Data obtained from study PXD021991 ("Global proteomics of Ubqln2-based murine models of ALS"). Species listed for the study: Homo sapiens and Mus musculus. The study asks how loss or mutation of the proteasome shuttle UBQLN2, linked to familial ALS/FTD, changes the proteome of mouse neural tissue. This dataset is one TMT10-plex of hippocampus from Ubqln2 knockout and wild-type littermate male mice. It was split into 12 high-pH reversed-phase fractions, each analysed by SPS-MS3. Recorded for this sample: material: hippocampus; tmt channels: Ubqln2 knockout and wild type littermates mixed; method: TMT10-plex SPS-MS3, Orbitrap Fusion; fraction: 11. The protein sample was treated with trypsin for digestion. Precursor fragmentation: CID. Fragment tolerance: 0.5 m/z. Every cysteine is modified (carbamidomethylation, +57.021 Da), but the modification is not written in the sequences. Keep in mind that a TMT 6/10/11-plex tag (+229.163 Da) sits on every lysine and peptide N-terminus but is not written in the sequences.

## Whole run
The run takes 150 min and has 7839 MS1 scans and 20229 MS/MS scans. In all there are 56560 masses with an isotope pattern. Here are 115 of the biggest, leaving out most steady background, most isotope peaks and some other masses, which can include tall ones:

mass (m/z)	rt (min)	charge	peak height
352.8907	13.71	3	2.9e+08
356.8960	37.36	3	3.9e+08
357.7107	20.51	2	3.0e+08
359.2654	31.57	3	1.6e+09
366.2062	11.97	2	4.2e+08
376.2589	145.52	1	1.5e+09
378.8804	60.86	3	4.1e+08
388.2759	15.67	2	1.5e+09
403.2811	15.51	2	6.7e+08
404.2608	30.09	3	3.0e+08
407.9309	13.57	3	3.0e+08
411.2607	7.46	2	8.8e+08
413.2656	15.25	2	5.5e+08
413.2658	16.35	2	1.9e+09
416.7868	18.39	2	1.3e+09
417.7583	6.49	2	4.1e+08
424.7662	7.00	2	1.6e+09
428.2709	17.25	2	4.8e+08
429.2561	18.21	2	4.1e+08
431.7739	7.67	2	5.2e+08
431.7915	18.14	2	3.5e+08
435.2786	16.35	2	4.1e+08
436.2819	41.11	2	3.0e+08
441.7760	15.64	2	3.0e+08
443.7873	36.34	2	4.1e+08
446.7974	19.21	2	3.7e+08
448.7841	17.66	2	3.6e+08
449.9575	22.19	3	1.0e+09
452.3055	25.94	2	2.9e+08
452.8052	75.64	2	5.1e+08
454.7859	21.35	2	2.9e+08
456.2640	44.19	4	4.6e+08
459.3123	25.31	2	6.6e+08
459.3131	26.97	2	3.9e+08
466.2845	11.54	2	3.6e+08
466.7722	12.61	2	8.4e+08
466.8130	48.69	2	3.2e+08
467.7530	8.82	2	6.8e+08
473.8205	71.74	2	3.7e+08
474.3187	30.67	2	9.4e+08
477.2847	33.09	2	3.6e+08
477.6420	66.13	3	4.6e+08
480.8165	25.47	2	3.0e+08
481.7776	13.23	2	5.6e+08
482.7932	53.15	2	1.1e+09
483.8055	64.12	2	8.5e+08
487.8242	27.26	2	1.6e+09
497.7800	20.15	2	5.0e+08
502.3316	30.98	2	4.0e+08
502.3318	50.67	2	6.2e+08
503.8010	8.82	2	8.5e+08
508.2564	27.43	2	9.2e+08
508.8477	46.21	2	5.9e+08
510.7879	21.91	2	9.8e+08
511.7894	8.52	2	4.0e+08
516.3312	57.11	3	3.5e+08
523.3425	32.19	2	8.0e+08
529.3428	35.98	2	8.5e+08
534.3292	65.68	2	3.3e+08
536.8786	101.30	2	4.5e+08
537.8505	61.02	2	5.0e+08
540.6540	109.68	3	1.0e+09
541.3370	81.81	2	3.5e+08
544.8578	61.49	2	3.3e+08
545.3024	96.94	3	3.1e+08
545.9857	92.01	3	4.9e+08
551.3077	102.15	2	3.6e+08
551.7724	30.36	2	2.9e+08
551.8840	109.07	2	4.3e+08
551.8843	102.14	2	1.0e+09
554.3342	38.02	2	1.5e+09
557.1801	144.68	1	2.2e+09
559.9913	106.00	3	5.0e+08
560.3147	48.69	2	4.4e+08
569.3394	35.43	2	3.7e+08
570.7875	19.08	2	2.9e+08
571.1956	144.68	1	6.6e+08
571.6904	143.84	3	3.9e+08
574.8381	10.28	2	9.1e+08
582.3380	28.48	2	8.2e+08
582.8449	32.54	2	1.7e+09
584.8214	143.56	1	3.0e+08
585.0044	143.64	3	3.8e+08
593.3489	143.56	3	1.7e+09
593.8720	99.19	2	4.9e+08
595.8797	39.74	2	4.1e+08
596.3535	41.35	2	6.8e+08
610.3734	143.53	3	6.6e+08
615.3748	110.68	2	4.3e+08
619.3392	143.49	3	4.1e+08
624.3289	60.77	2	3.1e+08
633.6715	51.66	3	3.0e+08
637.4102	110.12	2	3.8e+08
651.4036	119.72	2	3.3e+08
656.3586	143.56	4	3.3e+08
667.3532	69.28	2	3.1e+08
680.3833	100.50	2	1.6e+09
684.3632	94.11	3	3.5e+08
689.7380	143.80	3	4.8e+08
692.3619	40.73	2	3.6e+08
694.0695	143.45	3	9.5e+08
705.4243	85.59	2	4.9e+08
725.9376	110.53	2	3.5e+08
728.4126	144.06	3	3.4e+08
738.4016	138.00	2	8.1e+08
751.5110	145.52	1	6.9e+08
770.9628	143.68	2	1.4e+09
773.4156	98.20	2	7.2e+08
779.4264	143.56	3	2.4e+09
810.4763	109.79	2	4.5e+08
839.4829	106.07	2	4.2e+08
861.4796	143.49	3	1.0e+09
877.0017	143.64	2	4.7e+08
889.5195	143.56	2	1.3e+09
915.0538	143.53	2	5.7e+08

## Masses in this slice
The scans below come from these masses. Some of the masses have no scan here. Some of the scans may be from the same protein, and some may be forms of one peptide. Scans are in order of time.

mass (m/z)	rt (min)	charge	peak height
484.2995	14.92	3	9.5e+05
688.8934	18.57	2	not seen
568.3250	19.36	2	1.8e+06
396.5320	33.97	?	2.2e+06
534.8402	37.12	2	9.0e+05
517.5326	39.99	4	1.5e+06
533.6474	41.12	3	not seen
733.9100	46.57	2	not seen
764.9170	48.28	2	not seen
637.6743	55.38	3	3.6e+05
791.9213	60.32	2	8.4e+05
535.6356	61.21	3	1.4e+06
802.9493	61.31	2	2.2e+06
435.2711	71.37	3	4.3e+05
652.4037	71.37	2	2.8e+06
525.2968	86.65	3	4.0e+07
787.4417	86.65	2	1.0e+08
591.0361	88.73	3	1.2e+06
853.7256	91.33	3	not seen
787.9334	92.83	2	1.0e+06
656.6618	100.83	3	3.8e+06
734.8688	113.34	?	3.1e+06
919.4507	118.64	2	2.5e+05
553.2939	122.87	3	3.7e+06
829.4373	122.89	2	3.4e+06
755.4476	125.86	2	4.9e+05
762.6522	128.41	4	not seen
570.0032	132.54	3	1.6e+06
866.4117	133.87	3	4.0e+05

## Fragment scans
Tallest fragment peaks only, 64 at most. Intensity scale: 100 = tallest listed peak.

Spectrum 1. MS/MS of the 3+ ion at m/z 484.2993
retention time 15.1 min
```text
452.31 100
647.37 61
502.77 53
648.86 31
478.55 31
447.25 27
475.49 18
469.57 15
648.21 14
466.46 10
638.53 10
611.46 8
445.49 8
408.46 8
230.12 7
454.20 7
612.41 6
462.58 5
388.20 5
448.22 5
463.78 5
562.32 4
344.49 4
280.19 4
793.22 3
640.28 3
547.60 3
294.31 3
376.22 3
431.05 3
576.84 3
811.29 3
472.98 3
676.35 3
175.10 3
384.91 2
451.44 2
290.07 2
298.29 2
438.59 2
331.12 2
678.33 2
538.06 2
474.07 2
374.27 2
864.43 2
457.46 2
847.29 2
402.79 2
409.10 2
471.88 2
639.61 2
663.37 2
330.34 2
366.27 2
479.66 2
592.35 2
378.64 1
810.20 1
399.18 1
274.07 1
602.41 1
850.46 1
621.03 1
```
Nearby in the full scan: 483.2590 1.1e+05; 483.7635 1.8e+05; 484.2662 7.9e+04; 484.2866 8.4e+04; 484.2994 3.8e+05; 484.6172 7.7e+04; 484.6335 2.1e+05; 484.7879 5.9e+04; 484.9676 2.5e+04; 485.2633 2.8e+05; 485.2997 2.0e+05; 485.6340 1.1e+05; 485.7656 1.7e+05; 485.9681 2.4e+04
Fragment ions: {"y1 +K": 376.22, "y2 +A": 447.25, "y3 +D": 562.32, "y4 +N": 676.35, "b1^2 +K": 294.31, "b4^2 +TSN": 445.49, "b5^2 +D": 502.77, "precursor-H2O^3": 478.55, "y2 13C": 448.22}
Sequence: KTSNDAK
Conf.: 99%
Source protein: Protein disulfide-isomerase A4 (Pdia4, P08003)

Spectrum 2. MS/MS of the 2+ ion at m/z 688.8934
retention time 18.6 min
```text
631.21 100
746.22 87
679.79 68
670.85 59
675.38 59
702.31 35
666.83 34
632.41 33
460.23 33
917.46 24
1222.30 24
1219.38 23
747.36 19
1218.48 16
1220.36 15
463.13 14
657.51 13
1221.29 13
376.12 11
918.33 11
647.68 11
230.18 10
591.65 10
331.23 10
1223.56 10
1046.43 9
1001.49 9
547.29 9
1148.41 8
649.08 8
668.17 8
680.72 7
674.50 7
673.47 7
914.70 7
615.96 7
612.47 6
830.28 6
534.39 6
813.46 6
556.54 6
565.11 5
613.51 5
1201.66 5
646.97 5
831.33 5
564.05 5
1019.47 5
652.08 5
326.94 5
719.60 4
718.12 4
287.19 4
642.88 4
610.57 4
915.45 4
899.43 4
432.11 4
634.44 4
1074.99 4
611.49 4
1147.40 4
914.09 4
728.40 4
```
Fragment ions: {"y1 +K": 376.12, "y2 +S": 463.13, "y3 +A": 534.39, "y4 +P": 631.21, "y5 +A": 702.31, "y6 +Q": 830.28, "y7 +S": 917.46, "y8 +E": 1046.43, "b1 +T": 331.23, "b2 +E": 460.23, "b3 +S": 547.29, "b4 +Q": 675.38, "b5 +A": 746.22, "b8 +PAS": 1001.49, "y6-NH3": 813.46, "y7-H2O": 899.43, "b5-H2O": 728.40, "a2": 432.11, "precursor-H2O^2": 679.79, "y4 13C": 632.41, "b5 13C": 747.36, "y7 13C": 918.33}
Sequence: TESQAPASK
Conf.: 99%
Source protein: Pseudouridylate synthase TRUB1 (Trub1, Q8C0D0)

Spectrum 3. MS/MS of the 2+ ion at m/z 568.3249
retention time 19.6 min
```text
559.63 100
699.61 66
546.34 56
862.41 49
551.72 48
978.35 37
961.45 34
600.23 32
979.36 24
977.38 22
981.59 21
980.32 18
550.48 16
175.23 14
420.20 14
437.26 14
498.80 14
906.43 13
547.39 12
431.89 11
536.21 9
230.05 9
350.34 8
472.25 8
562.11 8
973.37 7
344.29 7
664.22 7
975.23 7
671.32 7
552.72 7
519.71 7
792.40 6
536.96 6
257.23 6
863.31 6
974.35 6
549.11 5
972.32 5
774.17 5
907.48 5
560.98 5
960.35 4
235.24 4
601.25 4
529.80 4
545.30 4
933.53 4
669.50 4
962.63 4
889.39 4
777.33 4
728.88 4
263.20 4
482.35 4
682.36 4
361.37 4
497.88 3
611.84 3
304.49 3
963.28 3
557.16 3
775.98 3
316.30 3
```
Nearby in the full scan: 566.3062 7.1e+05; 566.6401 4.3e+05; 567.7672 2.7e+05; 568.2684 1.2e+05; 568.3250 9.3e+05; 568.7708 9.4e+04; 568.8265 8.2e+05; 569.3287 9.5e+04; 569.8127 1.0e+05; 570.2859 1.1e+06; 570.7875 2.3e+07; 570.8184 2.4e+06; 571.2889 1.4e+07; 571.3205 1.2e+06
Fragment ions: {"y1 +R": 175.23, "y3 +YV": 437.26, "y4 +V": 536.21, "y5 +Q": 664.22, "y6 +Q": 792.40, "b1 +N": 344.29, "b2 +Q": 472.25, "b3 +Q": 600.23, "b4 +V": 699.61, "b5 +Y": 862.41, "b6 +V": 961.45, "y3-NH3": 420.20, "b4-NH3": 682.36, "a1": 316.30, "a6": 933.53, "precursor-H2O^2": 559.63, "b3 13C": 601.25, "b5 13C": 863.31, "b6 13C": 962.63}
Sequence: NQQVYVR
Conf.: 99%
Source protein: WASP family, member 3 (Wasf3, A0A571BF78)

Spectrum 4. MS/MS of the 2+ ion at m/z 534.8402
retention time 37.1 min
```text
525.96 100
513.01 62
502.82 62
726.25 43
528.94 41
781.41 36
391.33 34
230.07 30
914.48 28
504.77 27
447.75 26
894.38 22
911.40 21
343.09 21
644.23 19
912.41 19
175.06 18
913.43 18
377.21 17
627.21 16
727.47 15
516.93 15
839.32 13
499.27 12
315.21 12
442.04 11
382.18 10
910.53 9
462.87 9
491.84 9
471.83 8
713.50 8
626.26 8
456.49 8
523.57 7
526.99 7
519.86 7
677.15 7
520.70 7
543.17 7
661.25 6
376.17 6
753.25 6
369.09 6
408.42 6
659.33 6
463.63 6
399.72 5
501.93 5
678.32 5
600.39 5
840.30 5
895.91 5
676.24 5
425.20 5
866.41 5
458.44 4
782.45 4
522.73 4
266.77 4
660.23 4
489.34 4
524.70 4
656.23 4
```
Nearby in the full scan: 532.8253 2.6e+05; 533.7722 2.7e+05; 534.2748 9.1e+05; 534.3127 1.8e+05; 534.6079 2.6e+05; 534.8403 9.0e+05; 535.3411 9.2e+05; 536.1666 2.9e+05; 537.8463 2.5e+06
Fragment ions: {"y1 +R": 175.06, "y3 +HI": 425.20, "y5 +TT": 627.21, "y6 +V": 726.25, "b1 +I": 343.09, "b2 +V": 442.04, "b3 +T": 543.17, "b4 +T": 644.23, "b5 +H": 781.41, "b5^2": 391.33, "b6 +I": 894.38, "b6^2": 447.75, "b4-H2O": 626.26, "a1": 315.21, "a6": 866.41, "precursor-H2O^2": 525.96, "b5 13C": 782.45}
Sequence: IVTTHIR
Conf.: 95%
Source protein: Dynamin-1 (Dnm1, P39053)

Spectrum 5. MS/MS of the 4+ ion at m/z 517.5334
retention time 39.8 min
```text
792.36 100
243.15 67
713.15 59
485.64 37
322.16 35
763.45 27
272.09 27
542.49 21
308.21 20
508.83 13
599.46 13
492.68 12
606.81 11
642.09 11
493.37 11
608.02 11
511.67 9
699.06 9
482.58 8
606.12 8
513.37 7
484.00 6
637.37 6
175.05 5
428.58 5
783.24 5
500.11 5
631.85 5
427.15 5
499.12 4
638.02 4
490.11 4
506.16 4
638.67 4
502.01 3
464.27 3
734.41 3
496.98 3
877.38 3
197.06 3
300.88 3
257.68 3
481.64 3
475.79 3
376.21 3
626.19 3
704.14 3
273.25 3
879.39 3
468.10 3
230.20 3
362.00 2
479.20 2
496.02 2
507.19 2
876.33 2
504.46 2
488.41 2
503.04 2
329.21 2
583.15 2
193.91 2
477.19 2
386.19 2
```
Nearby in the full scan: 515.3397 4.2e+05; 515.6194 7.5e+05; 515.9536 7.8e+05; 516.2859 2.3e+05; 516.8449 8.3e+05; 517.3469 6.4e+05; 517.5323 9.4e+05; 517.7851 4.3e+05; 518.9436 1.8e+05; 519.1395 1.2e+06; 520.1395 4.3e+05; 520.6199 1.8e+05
Fragment ions: {"y2 +PR": 272.09, "y4 +GR": 485.64, "y4^2": 243.15, "y13^2": 713.15, "b3^2 +RQE": 322.16, "b8^2": 606.81, "b9^2 +A": 642.09, "b10^2 +N": 699.06, "b12^2 +AD": 792.36, "y9^2 or b6^2": 492.68, "y10^2 or b7^2": 542.49}
Sequence: RQEPLMVQANADGRPR
Conf.: 99%
Source protein: Tubby protein (Tub, P50586)

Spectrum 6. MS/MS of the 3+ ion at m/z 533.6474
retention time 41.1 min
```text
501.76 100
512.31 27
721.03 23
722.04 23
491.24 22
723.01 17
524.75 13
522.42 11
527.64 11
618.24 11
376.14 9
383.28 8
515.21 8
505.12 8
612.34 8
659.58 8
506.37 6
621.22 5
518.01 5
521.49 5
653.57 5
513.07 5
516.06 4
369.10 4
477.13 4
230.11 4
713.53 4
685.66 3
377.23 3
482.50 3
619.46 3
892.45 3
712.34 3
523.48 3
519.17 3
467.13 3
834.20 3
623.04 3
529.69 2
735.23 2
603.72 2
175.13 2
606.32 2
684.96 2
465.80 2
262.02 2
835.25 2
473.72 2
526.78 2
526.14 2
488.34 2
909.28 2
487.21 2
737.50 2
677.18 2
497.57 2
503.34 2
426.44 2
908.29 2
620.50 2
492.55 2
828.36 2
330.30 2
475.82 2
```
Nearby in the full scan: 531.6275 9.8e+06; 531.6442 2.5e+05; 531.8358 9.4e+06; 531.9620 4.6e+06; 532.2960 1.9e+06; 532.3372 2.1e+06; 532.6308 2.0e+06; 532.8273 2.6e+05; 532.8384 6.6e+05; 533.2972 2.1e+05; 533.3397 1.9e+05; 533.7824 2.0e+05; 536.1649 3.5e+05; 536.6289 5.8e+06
Fragment ions: {"y1 +K": 376.14, "y2 +E": 505.12, "y3 +L": 618.24, "b4^2": 383.28, "b6^2 +SE": 491.24, "b8^2 +LE": 612.34, "precursor-H2O^3": 527.64}
Sequence: HRIESELEK
Conf.: 99%
Source protein: IQ motif and SEC7 domain-containing protein 1 (Iqsec1, Q8R0S2)

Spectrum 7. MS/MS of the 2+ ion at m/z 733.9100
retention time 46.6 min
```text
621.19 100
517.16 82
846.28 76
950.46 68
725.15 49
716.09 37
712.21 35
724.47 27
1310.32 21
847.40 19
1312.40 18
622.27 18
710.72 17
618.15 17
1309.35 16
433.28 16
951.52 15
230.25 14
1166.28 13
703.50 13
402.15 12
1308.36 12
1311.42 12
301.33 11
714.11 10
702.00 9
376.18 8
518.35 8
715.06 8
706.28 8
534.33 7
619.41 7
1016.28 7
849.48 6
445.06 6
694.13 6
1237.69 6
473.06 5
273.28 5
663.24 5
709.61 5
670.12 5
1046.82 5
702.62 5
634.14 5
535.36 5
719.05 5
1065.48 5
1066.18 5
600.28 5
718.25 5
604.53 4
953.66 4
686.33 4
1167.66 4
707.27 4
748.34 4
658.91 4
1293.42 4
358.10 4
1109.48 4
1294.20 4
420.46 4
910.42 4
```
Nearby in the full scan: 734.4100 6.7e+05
Fragment ions: {"y1 +K": 376.18, "y2 +G": 433.28, "y3 +T": 534.33, "y4 +S": 621.19, "y6 +LD": 849.48, "y7 +T": 950.46, "y8 +D": 1065.48, "y9 +T": 1166.28, "b1 +A": 301.33, "b2 +T": 402.15, "b3 +D": 517.16, "b4 +T": 618.15, "b6 +LD": 846.28, "y1-H2O": 358.10, "y5-H2O": 718.25, "b4-H2O": 600.28, "b8-H2O": 1016.28, "a1": 273.28, "precursor-H2O^2": 725.15, "b3 13C": 518.35, "y4 13C": 622.27, "b6 13C": 847.40, "y7 13C": 951.52}
Sequence: ATDTLDSTGK
Conf.: 99%
Source protein: Pseudouridylate synthase TRUB1 (Trub1, Q8C0D0)

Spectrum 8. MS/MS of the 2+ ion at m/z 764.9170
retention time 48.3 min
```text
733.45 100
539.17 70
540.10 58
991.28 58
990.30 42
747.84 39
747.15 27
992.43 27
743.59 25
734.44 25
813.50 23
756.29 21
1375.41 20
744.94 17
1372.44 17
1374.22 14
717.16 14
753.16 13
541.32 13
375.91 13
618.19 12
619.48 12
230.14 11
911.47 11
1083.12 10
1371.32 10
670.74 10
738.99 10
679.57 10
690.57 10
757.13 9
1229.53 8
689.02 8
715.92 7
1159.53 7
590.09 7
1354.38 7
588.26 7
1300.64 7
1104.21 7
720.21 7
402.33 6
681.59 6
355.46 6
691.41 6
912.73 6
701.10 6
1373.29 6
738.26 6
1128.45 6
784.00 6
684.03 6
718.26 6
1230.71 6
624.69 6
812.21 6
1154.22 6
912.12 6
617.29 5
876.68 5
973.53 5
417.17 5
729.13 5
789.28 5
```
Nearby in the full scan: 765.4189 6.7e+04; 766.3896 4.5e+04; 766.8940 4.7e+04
Fragment ions: {"y1 +K": 375.91, "y2 +Y": 539.17, "y5 +ASD": 812.21, "y6 +V": 911.47, "b2 +AT": 402.33, "b4 +SE": 618.19, "b5 +V": 717.16, "b8 +ASD": 990.30, "a4": 590.09, "b5 13C": 718.26}
Sequence: ATSEVASDYK
Conf.: 95%
Source protein: Spectrin beta chain (Sptbn4, Q8VIE5)

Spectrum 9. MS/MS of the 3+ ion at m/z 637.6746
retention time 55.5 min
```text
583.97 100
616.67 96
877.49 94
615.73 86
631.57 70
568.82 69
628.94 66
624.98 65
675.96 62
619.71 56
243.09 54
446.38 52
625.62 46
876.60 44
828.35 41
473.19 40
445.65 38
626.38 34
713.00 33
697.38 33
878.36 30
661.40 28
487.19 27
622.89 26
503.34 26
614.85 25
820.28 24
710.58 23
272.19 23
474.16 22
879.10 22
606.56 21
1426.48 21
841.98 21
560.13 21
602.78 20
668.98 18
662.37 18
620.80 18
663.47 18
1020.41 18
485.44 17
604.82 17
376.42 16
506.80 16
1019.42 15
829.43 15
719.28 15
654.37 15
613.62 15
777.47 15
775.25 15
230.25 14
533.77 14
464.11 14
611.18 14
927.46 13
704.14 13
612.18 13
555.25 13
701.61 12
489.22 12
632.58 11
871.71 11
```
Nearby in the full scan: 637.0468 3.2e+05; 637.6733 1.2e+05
Against scan 5, this peptide measures about 156.10 Da lighter. Recurring here: that scan's y2, y4, y4^2 and y13^2.
Fragment ions: {"y2 +PR": 272.19, "y4 +GR": 485.44, "y4^2": 243.09, "y13^2": 713.00, "y14^2 +E": 777.47, "b2 +QE": 487.19, "b4 +PL": 697.38, "b5 +M": 828.35, "b6 +V": 927.46, "b11": 1426.48, "b13^2 +GR": 820.28, "precursor-H2O^3": 631.57, "b5 13C": 829.43}
Sequence: QEPLMVQANADGRPR
Conf.: 99%
Source protein: Tubby protein (Tub, P50586)

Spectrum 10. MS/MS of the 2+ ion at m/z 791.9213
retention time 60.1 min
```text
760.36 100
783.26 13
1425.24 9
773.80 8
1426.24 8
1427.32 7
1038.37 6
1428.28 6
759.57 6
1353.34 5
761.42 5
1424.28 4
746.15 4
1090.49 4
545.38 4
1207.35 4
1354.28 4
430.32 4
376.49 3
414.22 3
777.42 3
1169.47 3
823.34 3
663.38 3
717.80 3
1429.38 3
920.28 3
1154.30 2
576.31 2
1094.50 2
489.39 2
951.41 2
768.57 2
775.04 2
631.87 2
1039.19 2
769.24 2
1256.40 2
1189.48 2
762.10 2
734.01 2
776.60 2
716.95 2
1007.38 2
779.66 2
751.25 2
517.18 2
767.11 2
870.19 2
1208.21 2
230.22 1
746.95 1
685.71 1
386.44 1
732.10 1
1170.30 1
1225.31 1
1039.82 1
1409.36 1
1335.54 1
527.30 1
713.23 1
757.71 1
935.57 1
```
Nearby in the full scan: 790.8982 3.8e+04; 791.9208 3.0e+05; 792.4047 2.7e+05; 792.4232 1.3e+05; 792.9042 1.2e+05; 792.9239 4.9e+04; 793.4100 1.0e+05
Fragment ions: {"y2 +LK": 489.39, "y3 +S": 576.31, "y4 +S": 663.38, "y5 +C": 823.34, "y6 +Q": 951.41, "y7 +S": 1038.37, "y8 +M": 1169.47, "b2 +PS": 414.22, "b3 +M": 545.38, "b5 +SQ": 760.36, "b6 +C": 920.28, "b8 +SS": 1094.50, "b9 +L": 1207.35, "b5 13C": 761.42, "y7 13C": 1039.19, "y8 13C": 1170.30, "b9 13C": 1208.21}
Sequence: PSMSQCSSLK
Conf.: 99%
Source protein: IQ motif and SEC7 domain-containing protein 1 (Iqsec1, Q8R0S2)

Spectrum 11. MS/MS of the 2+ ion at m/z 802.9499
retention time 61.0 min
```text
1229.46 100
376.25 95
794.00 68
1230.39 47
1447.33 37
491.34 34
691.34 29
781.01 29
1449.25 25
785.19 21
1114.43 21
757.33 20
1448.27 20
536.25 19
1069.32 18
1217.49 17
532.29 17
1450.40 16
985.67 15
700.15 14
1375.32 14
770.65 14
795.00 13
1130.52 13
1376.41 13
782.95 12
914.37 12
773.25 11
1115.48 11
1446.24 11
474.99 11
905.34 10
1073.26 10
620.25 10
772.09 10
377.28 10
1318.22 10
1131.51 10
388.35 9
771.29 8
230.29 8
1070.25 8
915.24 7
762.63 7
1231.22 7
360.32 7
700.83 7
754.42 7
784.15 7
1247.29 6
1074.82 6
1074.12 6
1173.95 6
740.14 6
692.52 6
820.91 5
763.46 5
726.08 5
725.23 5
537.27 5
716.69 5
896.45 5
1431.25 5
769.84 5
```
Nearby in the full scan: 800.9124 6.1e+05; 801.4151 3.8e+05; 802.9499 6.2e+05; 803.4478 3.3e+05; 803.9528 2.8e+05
Fragment ions: {"y1 +K": 376.25, "y2 +D": 491.34, "y3 +E": 620.25, "y4 +A": 691.34, "y6 +TL": 905.34, "y9 +GPA": 1130.52, "y10 +S": 1217.49, "b2 +GT": 388.35, "b3 +S": 474.99, "b4 +G": 532.29, "b6 +PA": 700.15, "b8 +TL": 914.37, "b9 +A": 985.67, "b10 +E": 1114.43, "b11 +D": 1229.46, "b8-H2O": 896.45, "a2": 360.32, "precursor-H2O^2": 794.00, "y1 13C": 377.28, "y4 13C": 692.52, "b8 13C": 915.24, "b10 13C": 1115.48, "y9 13C": 1131.51, "b11 13C": 1230.39}
Sequence: GTSGPATLAEDK
Conf.: 99%
Source protein: Tubby protein (Tub, P50586)

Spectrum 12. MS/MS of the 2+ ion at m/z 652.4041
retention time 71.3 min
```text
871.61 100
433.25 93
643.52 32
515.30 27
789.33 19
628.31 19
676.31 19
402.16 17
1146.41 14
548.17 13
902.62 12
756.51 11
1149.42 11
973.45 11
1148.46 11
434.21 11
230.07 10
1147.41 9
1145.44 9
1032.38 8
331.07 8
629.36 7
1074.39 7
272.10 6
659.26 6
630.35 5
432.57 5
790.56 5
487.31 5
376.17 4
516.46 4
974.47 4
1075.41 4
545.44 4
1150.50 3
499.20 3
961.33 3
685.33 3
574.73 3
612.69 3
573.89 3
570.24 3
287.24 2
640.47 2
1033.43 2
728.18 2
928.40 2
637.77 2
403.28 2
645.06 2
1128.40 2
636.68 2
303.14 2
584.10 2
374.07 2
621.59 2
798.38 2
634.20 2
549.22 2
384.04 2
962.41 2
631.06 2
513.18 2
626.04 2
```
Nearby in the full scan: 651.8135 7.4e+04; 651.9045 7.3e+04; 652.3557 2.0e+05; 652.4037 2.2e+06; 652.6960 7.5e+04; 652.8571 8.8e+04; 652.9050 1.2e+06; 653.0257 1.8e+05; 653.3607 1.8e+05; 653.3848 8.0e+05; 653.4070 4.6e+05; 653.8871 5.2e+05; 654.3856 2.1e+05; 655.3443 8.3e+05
Fragment ions: {"y1 +K": 376.17, "y2 +G": 433.25, "y3 +D": 548.17, "y4 +Q": 676.31, "y5 +L": 789.33, "y6 +L": 902.62, "y7 +A": 973.45, "b1 +T": 331.07, "b2 +A": 402.16, "b3 +L": 515.30, "b4 +L": 628.31, "b5 +Q": 756.51, "b6 +D": 871.61, "b7 +G": 928.40, "y4-NH3": 659.26, "a1": 303.14, "a2": 374.07, "precursor-H2O^2": 643.52, "b2 13C": 403.28, "y2 13C": 434.21, "b3 13C": 516.46, "y3 13C": 549.22, "b4 13C": 629.36, "y7 13C": 974.47}
Sequence: TALLQDGK
Conf.: 99%
Source protein: Protein DPCD (Dpcd, Q8BPA8)

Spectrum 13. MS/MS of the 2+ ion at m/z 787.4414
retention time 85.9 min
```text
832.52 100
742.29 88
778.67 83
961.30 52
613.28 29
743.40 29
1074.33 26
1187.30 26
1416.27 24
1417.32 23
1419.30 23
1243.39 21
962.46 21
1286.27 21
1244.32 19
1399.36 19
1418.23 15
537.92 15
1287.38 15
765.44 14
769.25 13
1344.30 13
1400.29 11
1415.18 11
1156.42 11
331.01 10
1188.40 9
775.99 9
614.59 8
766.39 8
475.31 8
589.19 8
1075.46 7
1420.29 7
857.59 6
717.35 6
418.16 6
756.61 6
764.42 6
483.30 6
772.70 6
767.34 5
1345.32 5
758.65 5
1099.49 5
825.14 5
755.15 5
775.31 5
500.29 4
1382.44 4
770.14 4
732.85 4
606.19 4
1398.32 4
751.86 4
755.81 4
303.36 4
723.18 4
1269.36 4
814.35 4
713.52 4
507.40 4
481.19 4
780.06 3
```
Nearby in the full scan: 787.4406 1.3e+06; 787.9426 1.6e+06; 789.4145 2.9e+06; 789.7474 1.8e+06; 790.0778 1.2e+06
Fragment ions: {"y4": 500.29, "y5 +I": 613.28, "y6 +E": 742.29, "y9 +NQD": 1099.49, "y10 +G": 1156.42, "y11 +S": 1243.39, "b1 +T": 331.01, "b2 +S": 418.16, "b4 +GN": 589.19, "b5 +Q": 717.35, "b6 +D": 832.52, "b7 +E": 961.30, "b8 +I": 1074.33, "b9 +L": 1187.30, "b10 +V": 1286.27, "b11 +I": 1399.36, "b6-H2O": 814.35, "b10-NH3": 1269.36, "b11-NH3": 1382.44, "precursor-H2O^2": 778.67, "y6 13C": 743.40, "b7 13C": 962.46, "b8 13C": 1075.46, "b9 13C": 1188.40, "y11 13C": 1244.32, "b10 13C": 1287.38, "b11 13C": 1400.29}
Sequence: TSGNQDEILVIR
Conf.: 99%
Source protein: Dynamin-1 (Dnm1, P39053)

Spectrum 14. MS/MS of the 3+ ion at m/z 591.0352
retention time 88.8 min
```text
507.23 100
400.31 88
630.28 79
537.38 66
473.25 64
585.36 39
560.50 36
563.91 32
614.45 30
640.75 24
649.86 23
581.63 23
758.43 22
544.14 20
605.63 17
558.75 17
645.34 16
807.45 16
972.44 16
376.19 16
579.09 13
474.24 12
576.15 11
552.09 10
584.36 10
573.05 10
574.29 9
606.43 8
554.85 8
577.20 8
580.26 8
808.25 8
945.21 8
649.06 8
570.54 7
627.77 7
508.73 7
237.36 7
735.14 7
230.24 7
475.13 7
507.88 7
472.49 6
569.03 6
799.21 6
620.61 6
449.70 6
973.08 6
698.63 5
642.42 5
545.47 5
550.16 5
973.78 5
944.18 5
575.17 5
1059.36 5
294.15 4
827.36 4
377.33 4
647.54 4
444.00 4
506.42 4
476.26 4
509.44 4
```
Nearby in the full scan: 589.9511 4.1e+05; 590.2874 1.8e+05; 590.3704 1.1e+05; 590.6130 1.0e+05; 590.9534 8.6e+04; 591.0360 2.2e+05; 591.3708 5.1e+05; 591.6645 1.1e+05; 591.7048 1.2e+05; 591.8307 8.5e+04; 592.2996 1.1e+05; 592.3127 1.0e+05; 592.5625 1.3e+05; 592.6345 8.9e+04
Fragment ions: {"y1 +K": 376.19, "y2 +P": 473.25, "y4 +TA": 645.34, "y5 +I": 758.43, "y7 +VD": 972.44, "b1^2 +K": 294.15, "b3^2 +PD": 400.31, "b4^2 +V": 449.70, "b5^2 +D": 507.23, "b6^2 +I": 563.91, "b7^2 +T": 614.45, "b8^2 +A": 649.86, "b6-H2O^2": 554.85, "b8-H2O^2": 640.75, "y8^2 or y3": 544.14, "precursor-H2O^3": 585.36, "y1 13C": 377.33, "y2 13C": 474.24}
Sequence: KPDVDITAPK
Conf.: 99%
Source protein: AHNAK nucleoprotein (Ahnak, E9Q616)

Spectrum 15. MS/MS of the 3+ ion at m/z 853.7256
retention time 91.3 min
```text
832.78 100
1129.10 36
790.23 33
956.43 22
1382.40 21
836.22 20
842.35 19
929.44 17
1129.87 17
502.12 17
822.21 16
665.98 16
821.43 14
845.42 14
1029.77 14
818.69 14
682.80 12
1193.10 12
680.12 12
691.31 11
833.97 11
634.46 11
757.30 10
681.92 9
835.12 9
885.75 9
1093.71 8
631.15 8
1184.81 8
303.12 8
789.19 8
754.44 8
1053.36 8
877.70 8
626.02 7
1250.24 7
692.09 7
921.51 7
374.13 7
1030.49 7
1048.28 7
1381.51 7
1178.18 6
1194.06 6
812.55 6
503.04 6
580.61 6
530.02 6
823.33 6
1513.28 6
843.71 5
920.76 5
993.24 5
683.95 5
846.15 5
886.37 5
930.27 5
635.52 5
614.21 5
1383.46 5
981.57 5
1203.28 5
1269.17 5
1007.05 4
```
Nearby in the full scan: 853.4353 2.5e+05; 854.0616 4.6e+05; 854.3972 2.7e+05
Fragment ions: {"y2 +QR": 303.12, "y3 +A": 374.13, "y4 +Q": 502.12, "y5 +E": 631.15, "y7 +SA": 789.19, "b7": 1053.36, "b10 +NTL": 1381.51, "b10^2": 691.31, "b11^2 +M": 757.30, "b12^2 +E": 821.43, "b13^2 +E": 885.75, "b14^2 +S": 929.44, "b16^2 +AE": 1029.77, "b17^2 +Q": 1093.71, "b18^2 +A": 1129.10, "b19^2 +Q": 1193.10, "y5-NH3": 614.21, "y9-NH3": 1030.49, "b12-H2O^2": 812.55, "y4 13C": 503.04}
Sequence: LYSCGDQNTLMEESAEQAQR
Conf.: 90%
Source protein: Dynamin-1 (Dnm1, P39053)

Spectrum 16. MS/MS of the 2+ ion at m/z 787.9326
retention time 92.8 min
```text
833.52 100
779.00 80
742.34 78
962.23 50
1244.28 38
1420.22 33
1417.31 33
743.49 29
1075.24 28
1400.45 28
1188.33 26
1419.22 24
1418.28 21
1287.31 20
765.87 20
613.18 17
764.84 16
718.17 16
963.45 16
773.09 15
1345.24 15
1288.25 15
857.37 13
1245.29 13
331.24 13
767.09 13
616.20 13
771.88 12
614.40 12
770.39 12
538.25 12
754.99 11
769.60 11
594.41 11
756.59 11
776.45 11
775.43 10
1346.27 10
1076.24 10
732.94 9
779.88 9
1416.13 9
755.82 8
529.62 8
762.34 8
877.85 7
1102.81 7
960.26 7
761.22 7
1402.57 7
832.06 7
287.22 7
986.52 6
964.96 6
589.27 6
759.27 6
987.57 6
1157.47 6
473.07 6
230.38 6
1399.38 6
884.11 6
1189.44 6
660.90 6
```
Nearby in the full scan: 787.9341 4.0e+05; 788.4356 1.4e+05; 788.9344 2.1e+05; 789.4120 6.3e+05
Against scan 13, this peptide measures about 0.98 Da heavier. Recurring here: that scan's b1, b4, y5 and y6.
Fragment ions: {"y5": 613.18, "y6 +E": 742.34, "y7 +D": 857.37, "y8 +Q[Deamidated]": 986.52, "y10 +GN": 1157.47, "y11 +S": 1244.28, "b1 +T": 331.24, "b4 +SGN": 589.27, "b5 +Q[Deamidated]": 718.17, "b7 +DE": 962.23, "b8 +I": 1075.24, "b9 +L": 1188.33, "b10 +V": 1287.31, "b11 +I": 1400.45, "precursor-H2O^2": 779.00, "y6 13C": 743.49, "b8 13C": 1076.24, "b9 13C": 1189.44, "y11 13C": 1245.29, "b10 13C": 1288.25}
Sequence: TSGNQ[Deamidated]DEILVIR
Conf.: 99%
Source protein: Dynamin-1 (Dnm1, P39053)

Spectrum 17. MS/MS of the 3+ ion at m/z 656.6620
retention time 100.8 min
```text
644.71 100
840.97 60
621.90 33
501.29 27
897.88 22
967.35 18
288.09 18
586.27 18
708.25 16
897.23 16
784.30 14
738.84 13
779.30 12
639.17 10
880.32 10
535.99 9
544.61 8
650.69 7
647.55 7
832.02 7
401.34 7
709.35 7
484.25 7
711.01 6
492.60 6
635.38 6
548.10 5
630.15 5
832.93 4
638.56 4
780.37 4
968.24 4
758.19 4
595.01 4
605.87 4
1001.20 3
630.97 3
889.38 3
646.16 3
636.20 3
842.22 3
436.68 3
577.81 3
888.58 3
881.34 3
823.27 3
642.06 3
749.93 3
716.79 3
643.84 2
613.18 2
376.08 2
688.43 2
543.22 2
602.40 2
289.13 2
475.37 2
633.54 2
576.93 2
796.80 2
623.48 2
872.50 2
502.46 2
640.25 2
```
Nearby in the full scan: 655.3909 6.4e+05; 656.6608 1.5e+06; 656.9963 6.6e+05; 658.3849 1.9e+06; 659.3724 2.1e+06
Fragment ions: {"y2 +IR": 288.09, "y5 +CFL": 708.25, "y6 +A": 779.30, "y7 +T": 880.32, "y8 +S": 967.35, "y8^2": 484.25, "y10^2 +NE": 605.87, "b5": 758.19, "b7^2 +NE": 501.29, "b8^2 +S": 544.61, "b12^2": 784.30, "b13^2 +L": 840.97, "b14^2 +I": 897.88, "b9-H2O^2": 586.27, "b10-H2O^2": 621.90, "y5 13C": 709.35, "y6 13C": 780.37, "y7 13C": 881.34, "y8 13C": 968.24}
Sequence: AVDENNESTACFLIR
Conf.: 99%
Source protein: Rabankyrin-5 (Ankfy1, Q810B6)

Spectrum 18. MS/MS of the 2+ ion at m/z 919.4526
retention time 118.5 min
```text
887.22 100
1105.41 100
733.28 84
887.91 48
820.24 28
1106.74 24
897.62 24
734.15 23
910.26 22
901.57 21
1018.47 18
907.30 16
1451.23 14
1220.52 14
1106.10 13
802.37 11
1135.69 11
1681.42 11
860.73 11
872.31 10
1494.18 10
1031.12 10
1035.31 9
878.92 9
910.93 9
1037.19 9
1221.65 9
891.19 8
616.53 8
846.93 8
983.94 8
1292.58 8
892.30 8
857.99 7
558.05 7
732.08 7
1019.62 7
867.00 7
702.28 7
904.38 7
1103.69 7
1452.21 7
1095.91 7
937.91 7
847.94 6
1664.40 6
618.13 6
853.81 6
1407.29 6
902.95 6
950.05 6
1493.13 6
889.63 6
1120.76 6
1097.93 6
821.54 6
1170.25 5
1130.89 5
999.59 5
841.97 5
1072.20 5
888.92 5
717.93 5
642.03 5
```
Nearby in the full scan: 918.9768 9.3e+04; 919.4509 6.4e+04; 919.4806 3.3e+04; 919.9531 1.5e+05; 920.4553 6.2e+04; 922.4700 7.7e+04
Fragment ions: {"y5": 616.53, "y9": 1018.47, "y10 +S": 1105.41, "y11 +D": 1220.52, "b3 +N[Deamidated]SW": 618.13, "b4 +D": 733.28, "b5 +S": 820.24, "b8 +PAF": 1135.69, "y8-NH3": 904.38, "b5-H2O": 802.37, "precursor-H2O^2": 910.26, "b4 13C": 734.15, "y9 13C": 1019.62, "y11 13C": 1221.65}
Sequence: N[Deamidated]SWDSPAFSNDVIR
Conf.: 95%
Source protein: IQ motif and SEC7 domain-containing protein 1 (Iqsec1, Q8R0S2)

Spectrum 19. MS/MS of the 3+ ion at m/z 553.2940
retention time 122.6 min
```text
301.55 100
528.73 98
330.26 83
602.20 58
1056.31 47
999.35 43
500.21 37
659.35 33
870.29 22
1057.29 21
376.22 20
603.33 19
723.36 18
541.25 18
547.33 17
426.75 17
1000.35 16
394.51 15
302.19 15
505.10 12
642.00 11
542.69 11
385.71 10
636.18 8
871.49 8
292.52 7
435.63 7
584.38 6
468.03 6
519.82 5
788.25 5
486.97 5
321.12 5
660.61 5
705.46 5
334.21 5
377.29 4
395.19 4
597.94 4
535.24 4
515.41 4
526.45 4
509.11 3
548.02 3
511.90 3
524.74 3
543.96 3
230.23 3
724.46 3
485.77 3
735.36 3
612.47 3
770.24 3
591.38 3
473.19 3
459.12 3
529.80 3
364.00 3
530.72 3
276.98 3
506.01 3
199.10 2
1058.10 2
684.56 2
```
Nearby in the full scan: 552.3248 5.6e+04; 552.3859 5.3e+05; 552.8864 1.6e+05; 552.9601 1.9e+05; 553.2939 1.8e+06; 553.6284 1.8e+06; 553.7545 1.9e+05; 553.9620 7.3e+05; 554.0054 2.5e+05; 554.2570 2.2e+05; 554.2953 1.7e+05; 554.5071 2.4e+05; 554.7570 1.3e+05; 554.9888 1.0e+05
Fragment ions: {"y1 +K": 376.22, "y2 +E": 505.10, "y3 +P": 602.20, "y3^2": 301.55, "y4 +G": 659.35, "y4^2": 330.26, "y5 +E": 788.25, "y5^2": 394.51, "y6^2 +F": 468.03, "y7^2 +S": 511.90, "b3 +MQF": 636.18, "b4 +S": 723.36, "b5 +F": 870.29, "b5^2": 435.63, "b6 +E": 999.35, "b6^2": 500.21, "b7 +G": 1056.31, "b7^2": 528.73, "b9^2 +PE": 642.00, "y5-H2O^2": 385.71, "b5-H2O^2": 426.75, "precursor-H2O^3": 547.33, "y1 13C": 377.29, "y2 13C": 506.01, "y3 13C": 603.33, "b4 13C": 724.46, "b6 13C": 1000.35, "b7 13C": 1057.29}
Sequence: MQFSFEGPEK
Conf.: 99%
Source protein: IQ motif and SEC7 domain-containing protein 1 (Iqsec1, Q8R0S2)

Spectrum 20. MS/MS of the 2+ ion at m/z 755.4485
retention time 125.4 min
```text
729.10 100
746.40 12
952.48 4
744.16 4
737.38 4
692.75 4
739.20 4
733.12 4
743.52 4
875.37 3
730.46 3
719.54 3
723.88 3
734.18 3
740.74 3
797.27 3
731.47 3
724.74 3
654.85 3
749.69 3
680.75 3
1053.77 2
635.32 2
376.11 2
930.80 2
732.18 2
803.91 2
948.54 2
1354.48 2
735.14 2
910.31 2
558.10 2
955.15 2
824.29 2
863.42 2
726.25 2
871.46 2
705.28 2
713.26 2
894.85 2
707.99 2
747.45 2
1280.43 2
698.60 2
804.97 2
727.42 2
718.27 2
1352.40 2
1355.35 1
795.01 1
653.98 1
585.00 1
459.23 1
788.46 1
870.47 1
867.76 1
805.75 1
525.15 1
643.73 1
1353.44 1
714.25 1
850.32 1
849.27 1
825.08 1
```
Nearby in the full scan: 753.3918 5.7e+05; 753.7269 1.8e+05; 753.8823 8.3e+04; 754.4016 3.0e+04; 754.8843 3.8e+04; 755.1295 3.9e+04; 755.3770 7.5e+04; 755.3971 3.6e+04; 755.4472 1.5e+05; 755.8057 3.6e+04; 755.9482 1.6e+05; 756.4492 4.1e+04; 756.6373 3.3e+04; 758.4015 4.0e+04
Fragment ions: {"y1 +K": 376.11, "y3 +MQ": 635.32, "y6 +FGL": 952.48, "b6": 875.37, "y4-H2O": 730.46, "precursor-H2O^2": 746.40}
Sequence: TQVFGLMQK
Conf.: 90%
Source protein: Integrin alpha-M (Itgam, P05555)

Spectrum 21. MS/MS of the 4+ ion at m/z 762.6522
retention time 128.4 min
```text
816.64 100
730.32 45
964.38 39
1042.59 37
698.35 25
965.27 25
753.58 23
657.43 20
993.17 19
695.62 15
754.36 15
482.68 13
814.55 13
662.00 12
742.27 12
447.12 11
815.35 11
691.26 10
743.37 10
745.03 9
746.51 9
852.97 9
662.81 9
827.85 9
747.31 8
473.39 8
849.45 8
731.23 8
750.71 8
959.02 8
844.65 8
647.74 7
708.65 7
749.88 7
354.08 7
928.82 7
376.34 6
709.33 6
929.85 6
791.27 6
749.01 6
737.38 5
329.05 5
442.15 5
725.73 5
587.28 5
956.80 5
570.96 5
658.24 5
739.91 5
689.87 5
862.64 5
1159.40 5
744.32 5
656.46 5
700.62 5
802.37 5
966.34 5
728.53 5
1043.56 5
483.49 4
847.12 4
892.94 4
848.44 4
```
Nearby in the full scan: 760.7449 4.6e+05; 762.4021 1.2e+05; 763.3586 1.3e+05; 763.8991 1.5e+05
Fragment ions: {"y8": 964.38, "y8^2": 482.68, "y22^3": 852.97, "b12^2": 816.64, "b15^2 +PQQ": 993.17, "b16^2 +V": 1042.59, "y6-NH3": 737.38, "y7-H2O": 849.45, "b4-H2O": 730.32, "b4-H2O 13C": 731.23, "y8 13C": 965.27}
Sequence: FDQQPMRPSPAFPQQVPLVQQSHR
Conf.: 70%
Source protein: CREB-regulated transcription coactivator 3 (Crtc3, Q91X84), if the peptide is right

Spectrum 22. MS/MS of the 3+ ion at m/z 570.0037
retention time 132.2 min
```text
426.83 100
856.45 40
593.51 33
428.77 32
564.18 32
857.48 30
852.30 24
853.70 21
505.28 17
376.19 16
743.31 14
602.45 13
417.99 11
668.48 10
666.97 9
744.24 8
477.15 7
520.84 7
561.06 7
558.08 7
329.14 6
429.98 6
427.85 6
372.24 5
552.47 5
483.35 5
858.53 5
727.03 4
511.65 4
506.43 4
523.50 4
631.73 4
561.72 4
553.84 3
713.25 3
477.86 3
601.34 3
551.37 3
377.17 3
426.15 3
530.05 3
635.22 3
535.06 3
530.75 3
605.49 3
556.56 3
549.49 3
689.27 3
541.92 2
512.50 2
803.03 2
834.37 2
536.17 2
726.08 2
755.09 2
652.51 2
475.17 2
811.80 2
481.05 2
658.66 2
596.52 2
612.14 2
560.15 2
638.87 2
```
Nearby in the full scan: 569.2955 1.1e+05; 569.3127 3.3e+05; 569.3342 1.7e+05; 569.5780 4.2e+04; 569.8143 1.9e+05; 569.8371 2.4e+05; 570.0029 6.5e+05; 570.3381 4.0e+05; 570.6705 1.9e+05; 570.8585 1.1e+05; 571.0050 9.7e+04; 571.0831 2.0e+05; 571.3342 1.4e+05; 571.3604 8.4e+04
Fragment ions: {"y1 +K": 376.19, "y2 +E": 505.28, "y3 +Y": 668.48, "y5 +PS": 852.30, "y5^2": 426.83, "b5": 743.31, "b6 +L": 856.45, "b6^2": 428.77, "b9^2 +PSY": 602.45, "b10^2 +E": 666.97, "b9-H2O^2": 593.51, "precursor-H2O^3": 564.18, "y1 13C": 377.17, "y2 13C": 506.43, "b5 13C": 744.24}
Sequence: DATLLLPSYEK
Conf.: 99%
Source protein: Probable E3 ubiquitin-protein ligase DTX3 (Dtx3, Q80V91)

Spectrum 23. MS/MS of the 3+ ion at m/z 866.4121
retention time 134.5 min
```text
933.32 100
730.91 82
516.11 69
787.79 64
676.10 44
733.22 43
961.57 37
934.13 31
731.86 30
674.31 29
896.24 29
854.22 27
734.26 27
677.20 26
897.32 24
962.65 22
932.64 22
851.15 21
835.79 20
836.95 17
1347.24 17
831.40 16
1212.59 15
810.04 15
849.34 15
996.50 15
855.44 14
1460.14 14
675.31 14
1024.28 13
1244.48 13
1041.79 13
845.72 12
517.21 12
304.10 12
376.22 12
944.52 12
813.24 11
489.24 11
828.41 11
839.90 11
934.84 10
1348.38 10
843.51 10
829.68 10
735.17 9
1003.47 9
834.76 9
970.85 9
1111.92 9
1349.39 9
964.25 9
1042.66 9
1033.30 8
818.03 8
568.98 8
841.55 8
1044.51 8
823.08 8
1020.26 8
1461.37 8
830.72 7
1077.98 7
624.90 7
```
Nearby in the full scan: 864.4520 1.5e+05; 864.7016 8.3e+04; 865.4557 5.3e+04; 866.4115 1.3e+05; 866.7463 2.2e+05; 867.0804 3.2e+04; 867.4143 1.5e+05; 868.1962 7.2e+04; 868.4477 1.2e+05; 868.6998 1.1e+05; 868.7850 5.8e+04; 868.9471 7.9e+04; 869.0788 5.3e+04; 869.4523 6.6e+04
Fragment ions: {"y2 +ER": 304.10, "y4 +PD": 516.11, "y5 +C": 676.10, "y6 +G": 733.22, "y7 +Y": 896.24, "y8 +Q": 1024.28, "b7": 1020.26, "b9^2 +ID": 624.90, "b10^2 +V": 674.31, "b11^2 +L": 730.91, "b12^2 +L": 787.79, "b14^2 +QY": 933.32, "b15^2 +G": 961.57, "y17^2 or b16^2": 1041.79, "y4 13C": 517.21, "y6 13C": 734.26}
Sequence: QASSQECIDVLLQYGCPDER
Conf.: 99%
Source protein: Arf-GAP with GTPase, ANK repeat and PH domain-containing protein 1 (Agap1, E9Q3K3)

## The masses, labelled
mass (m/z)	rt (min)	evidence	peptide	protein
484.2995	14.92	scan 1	KTSNDAK	Pdia4
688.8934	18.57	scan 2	TESQAPASK	Trub1
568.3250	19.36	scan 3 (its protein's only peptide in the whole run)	NQQVYVR	Wasf3 (rests on one peptide)
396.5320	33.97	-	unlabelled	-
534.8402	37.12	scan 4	IVTTHIR	Dnm1
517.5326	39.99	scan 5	RQEPLMVQANADGRPR	Tub
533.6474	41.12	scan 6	HRIESELEK	Iqsec1
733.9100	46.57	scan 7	ATDTLDSTGK	Trub1
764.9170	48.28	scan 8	ATSEVASDYK	Sptbn4
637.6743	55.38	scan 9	QEPLMVQANADGRPR	Tub
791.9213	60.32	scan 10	PSMSQCSSLK	Iqsec1
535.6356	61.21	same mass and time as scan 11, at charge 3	GTSGPATLAEDK	Tub
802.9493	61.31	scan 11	GTSGPATLAEDK	Tub
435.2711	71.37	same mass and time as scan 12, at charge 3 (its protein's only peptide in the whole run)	TALLQDGK	Dpcd (rests on one peptide)
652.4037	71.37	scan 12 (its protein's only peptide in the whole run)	TALLQDGK	Dpcd (rests on one peptide)
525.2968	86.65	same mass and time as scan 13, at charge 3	TSGNQDEILVIR	Dnm1
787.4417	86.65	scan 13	TSGNQDEILVIR	Dnm1
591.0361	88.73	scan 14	KPDVDITAPK	Ahnak
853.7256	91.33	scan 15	LYSCGDQNTLMEESAEQAQR	Dnm1
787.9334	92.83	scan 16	TSGNQ[Deamidated]DEILVIR	Dnm1
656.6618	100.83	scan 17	AVDENNESTACFLIR	Ankfy1
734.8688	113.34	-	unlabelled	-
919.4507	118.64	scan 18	N[Deamidated]SWDSPAFSNDVIR	Iqsec1
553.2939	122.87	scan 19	MQFSFEGPEK	Iqsec1
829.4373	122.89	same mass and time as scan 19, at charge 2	MQFSFEGPEK	Iqsec1
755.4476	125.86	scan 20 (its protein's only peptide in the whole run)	TQVFGLMQK	Itgam (rests on one peptide)
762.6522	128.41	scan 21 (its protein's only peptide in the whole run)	FDQQPMRPSPAFPQQVPLVQQSHR (uncertain)	Crtc3, if the peptide is right (rests on one peptide)
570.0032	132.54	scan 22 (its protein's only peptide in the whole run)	DATLLLPSYEK	Dtx3 (rests on one peptide)
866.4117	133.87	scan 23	QASSQECIDVLLQYGCPDER	Agap1

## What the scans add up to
- Scans 2 and 7: 2 peptides of Pseudouridylate synthase TRUB1 (Trub1, Q8C0D0). These scans cover residues 38-46 and 146-155 of its 338 residues.
- Scans 4, 13, 15 and 16: 3 peptides of Dynamin-1 (Dnm1, P39053). These scans cover residues 459-465, 511-522 and 705-724 of its 867 residues.
- Scans 5, 9 and 11: 3 peptides of Tubby protein (Tub, P50586). These scans cover residues 42-57 and 133-144 of its 505 residues.
- Scans 6, 10, 18 and 19: 4 peptides of IQ motif and SEC7 domain-containing protein 1 (Iqsec1, Q8R0S2). These scans cover residues 176-185, 509-522, 868-876 and 883-892 of its 961 residues.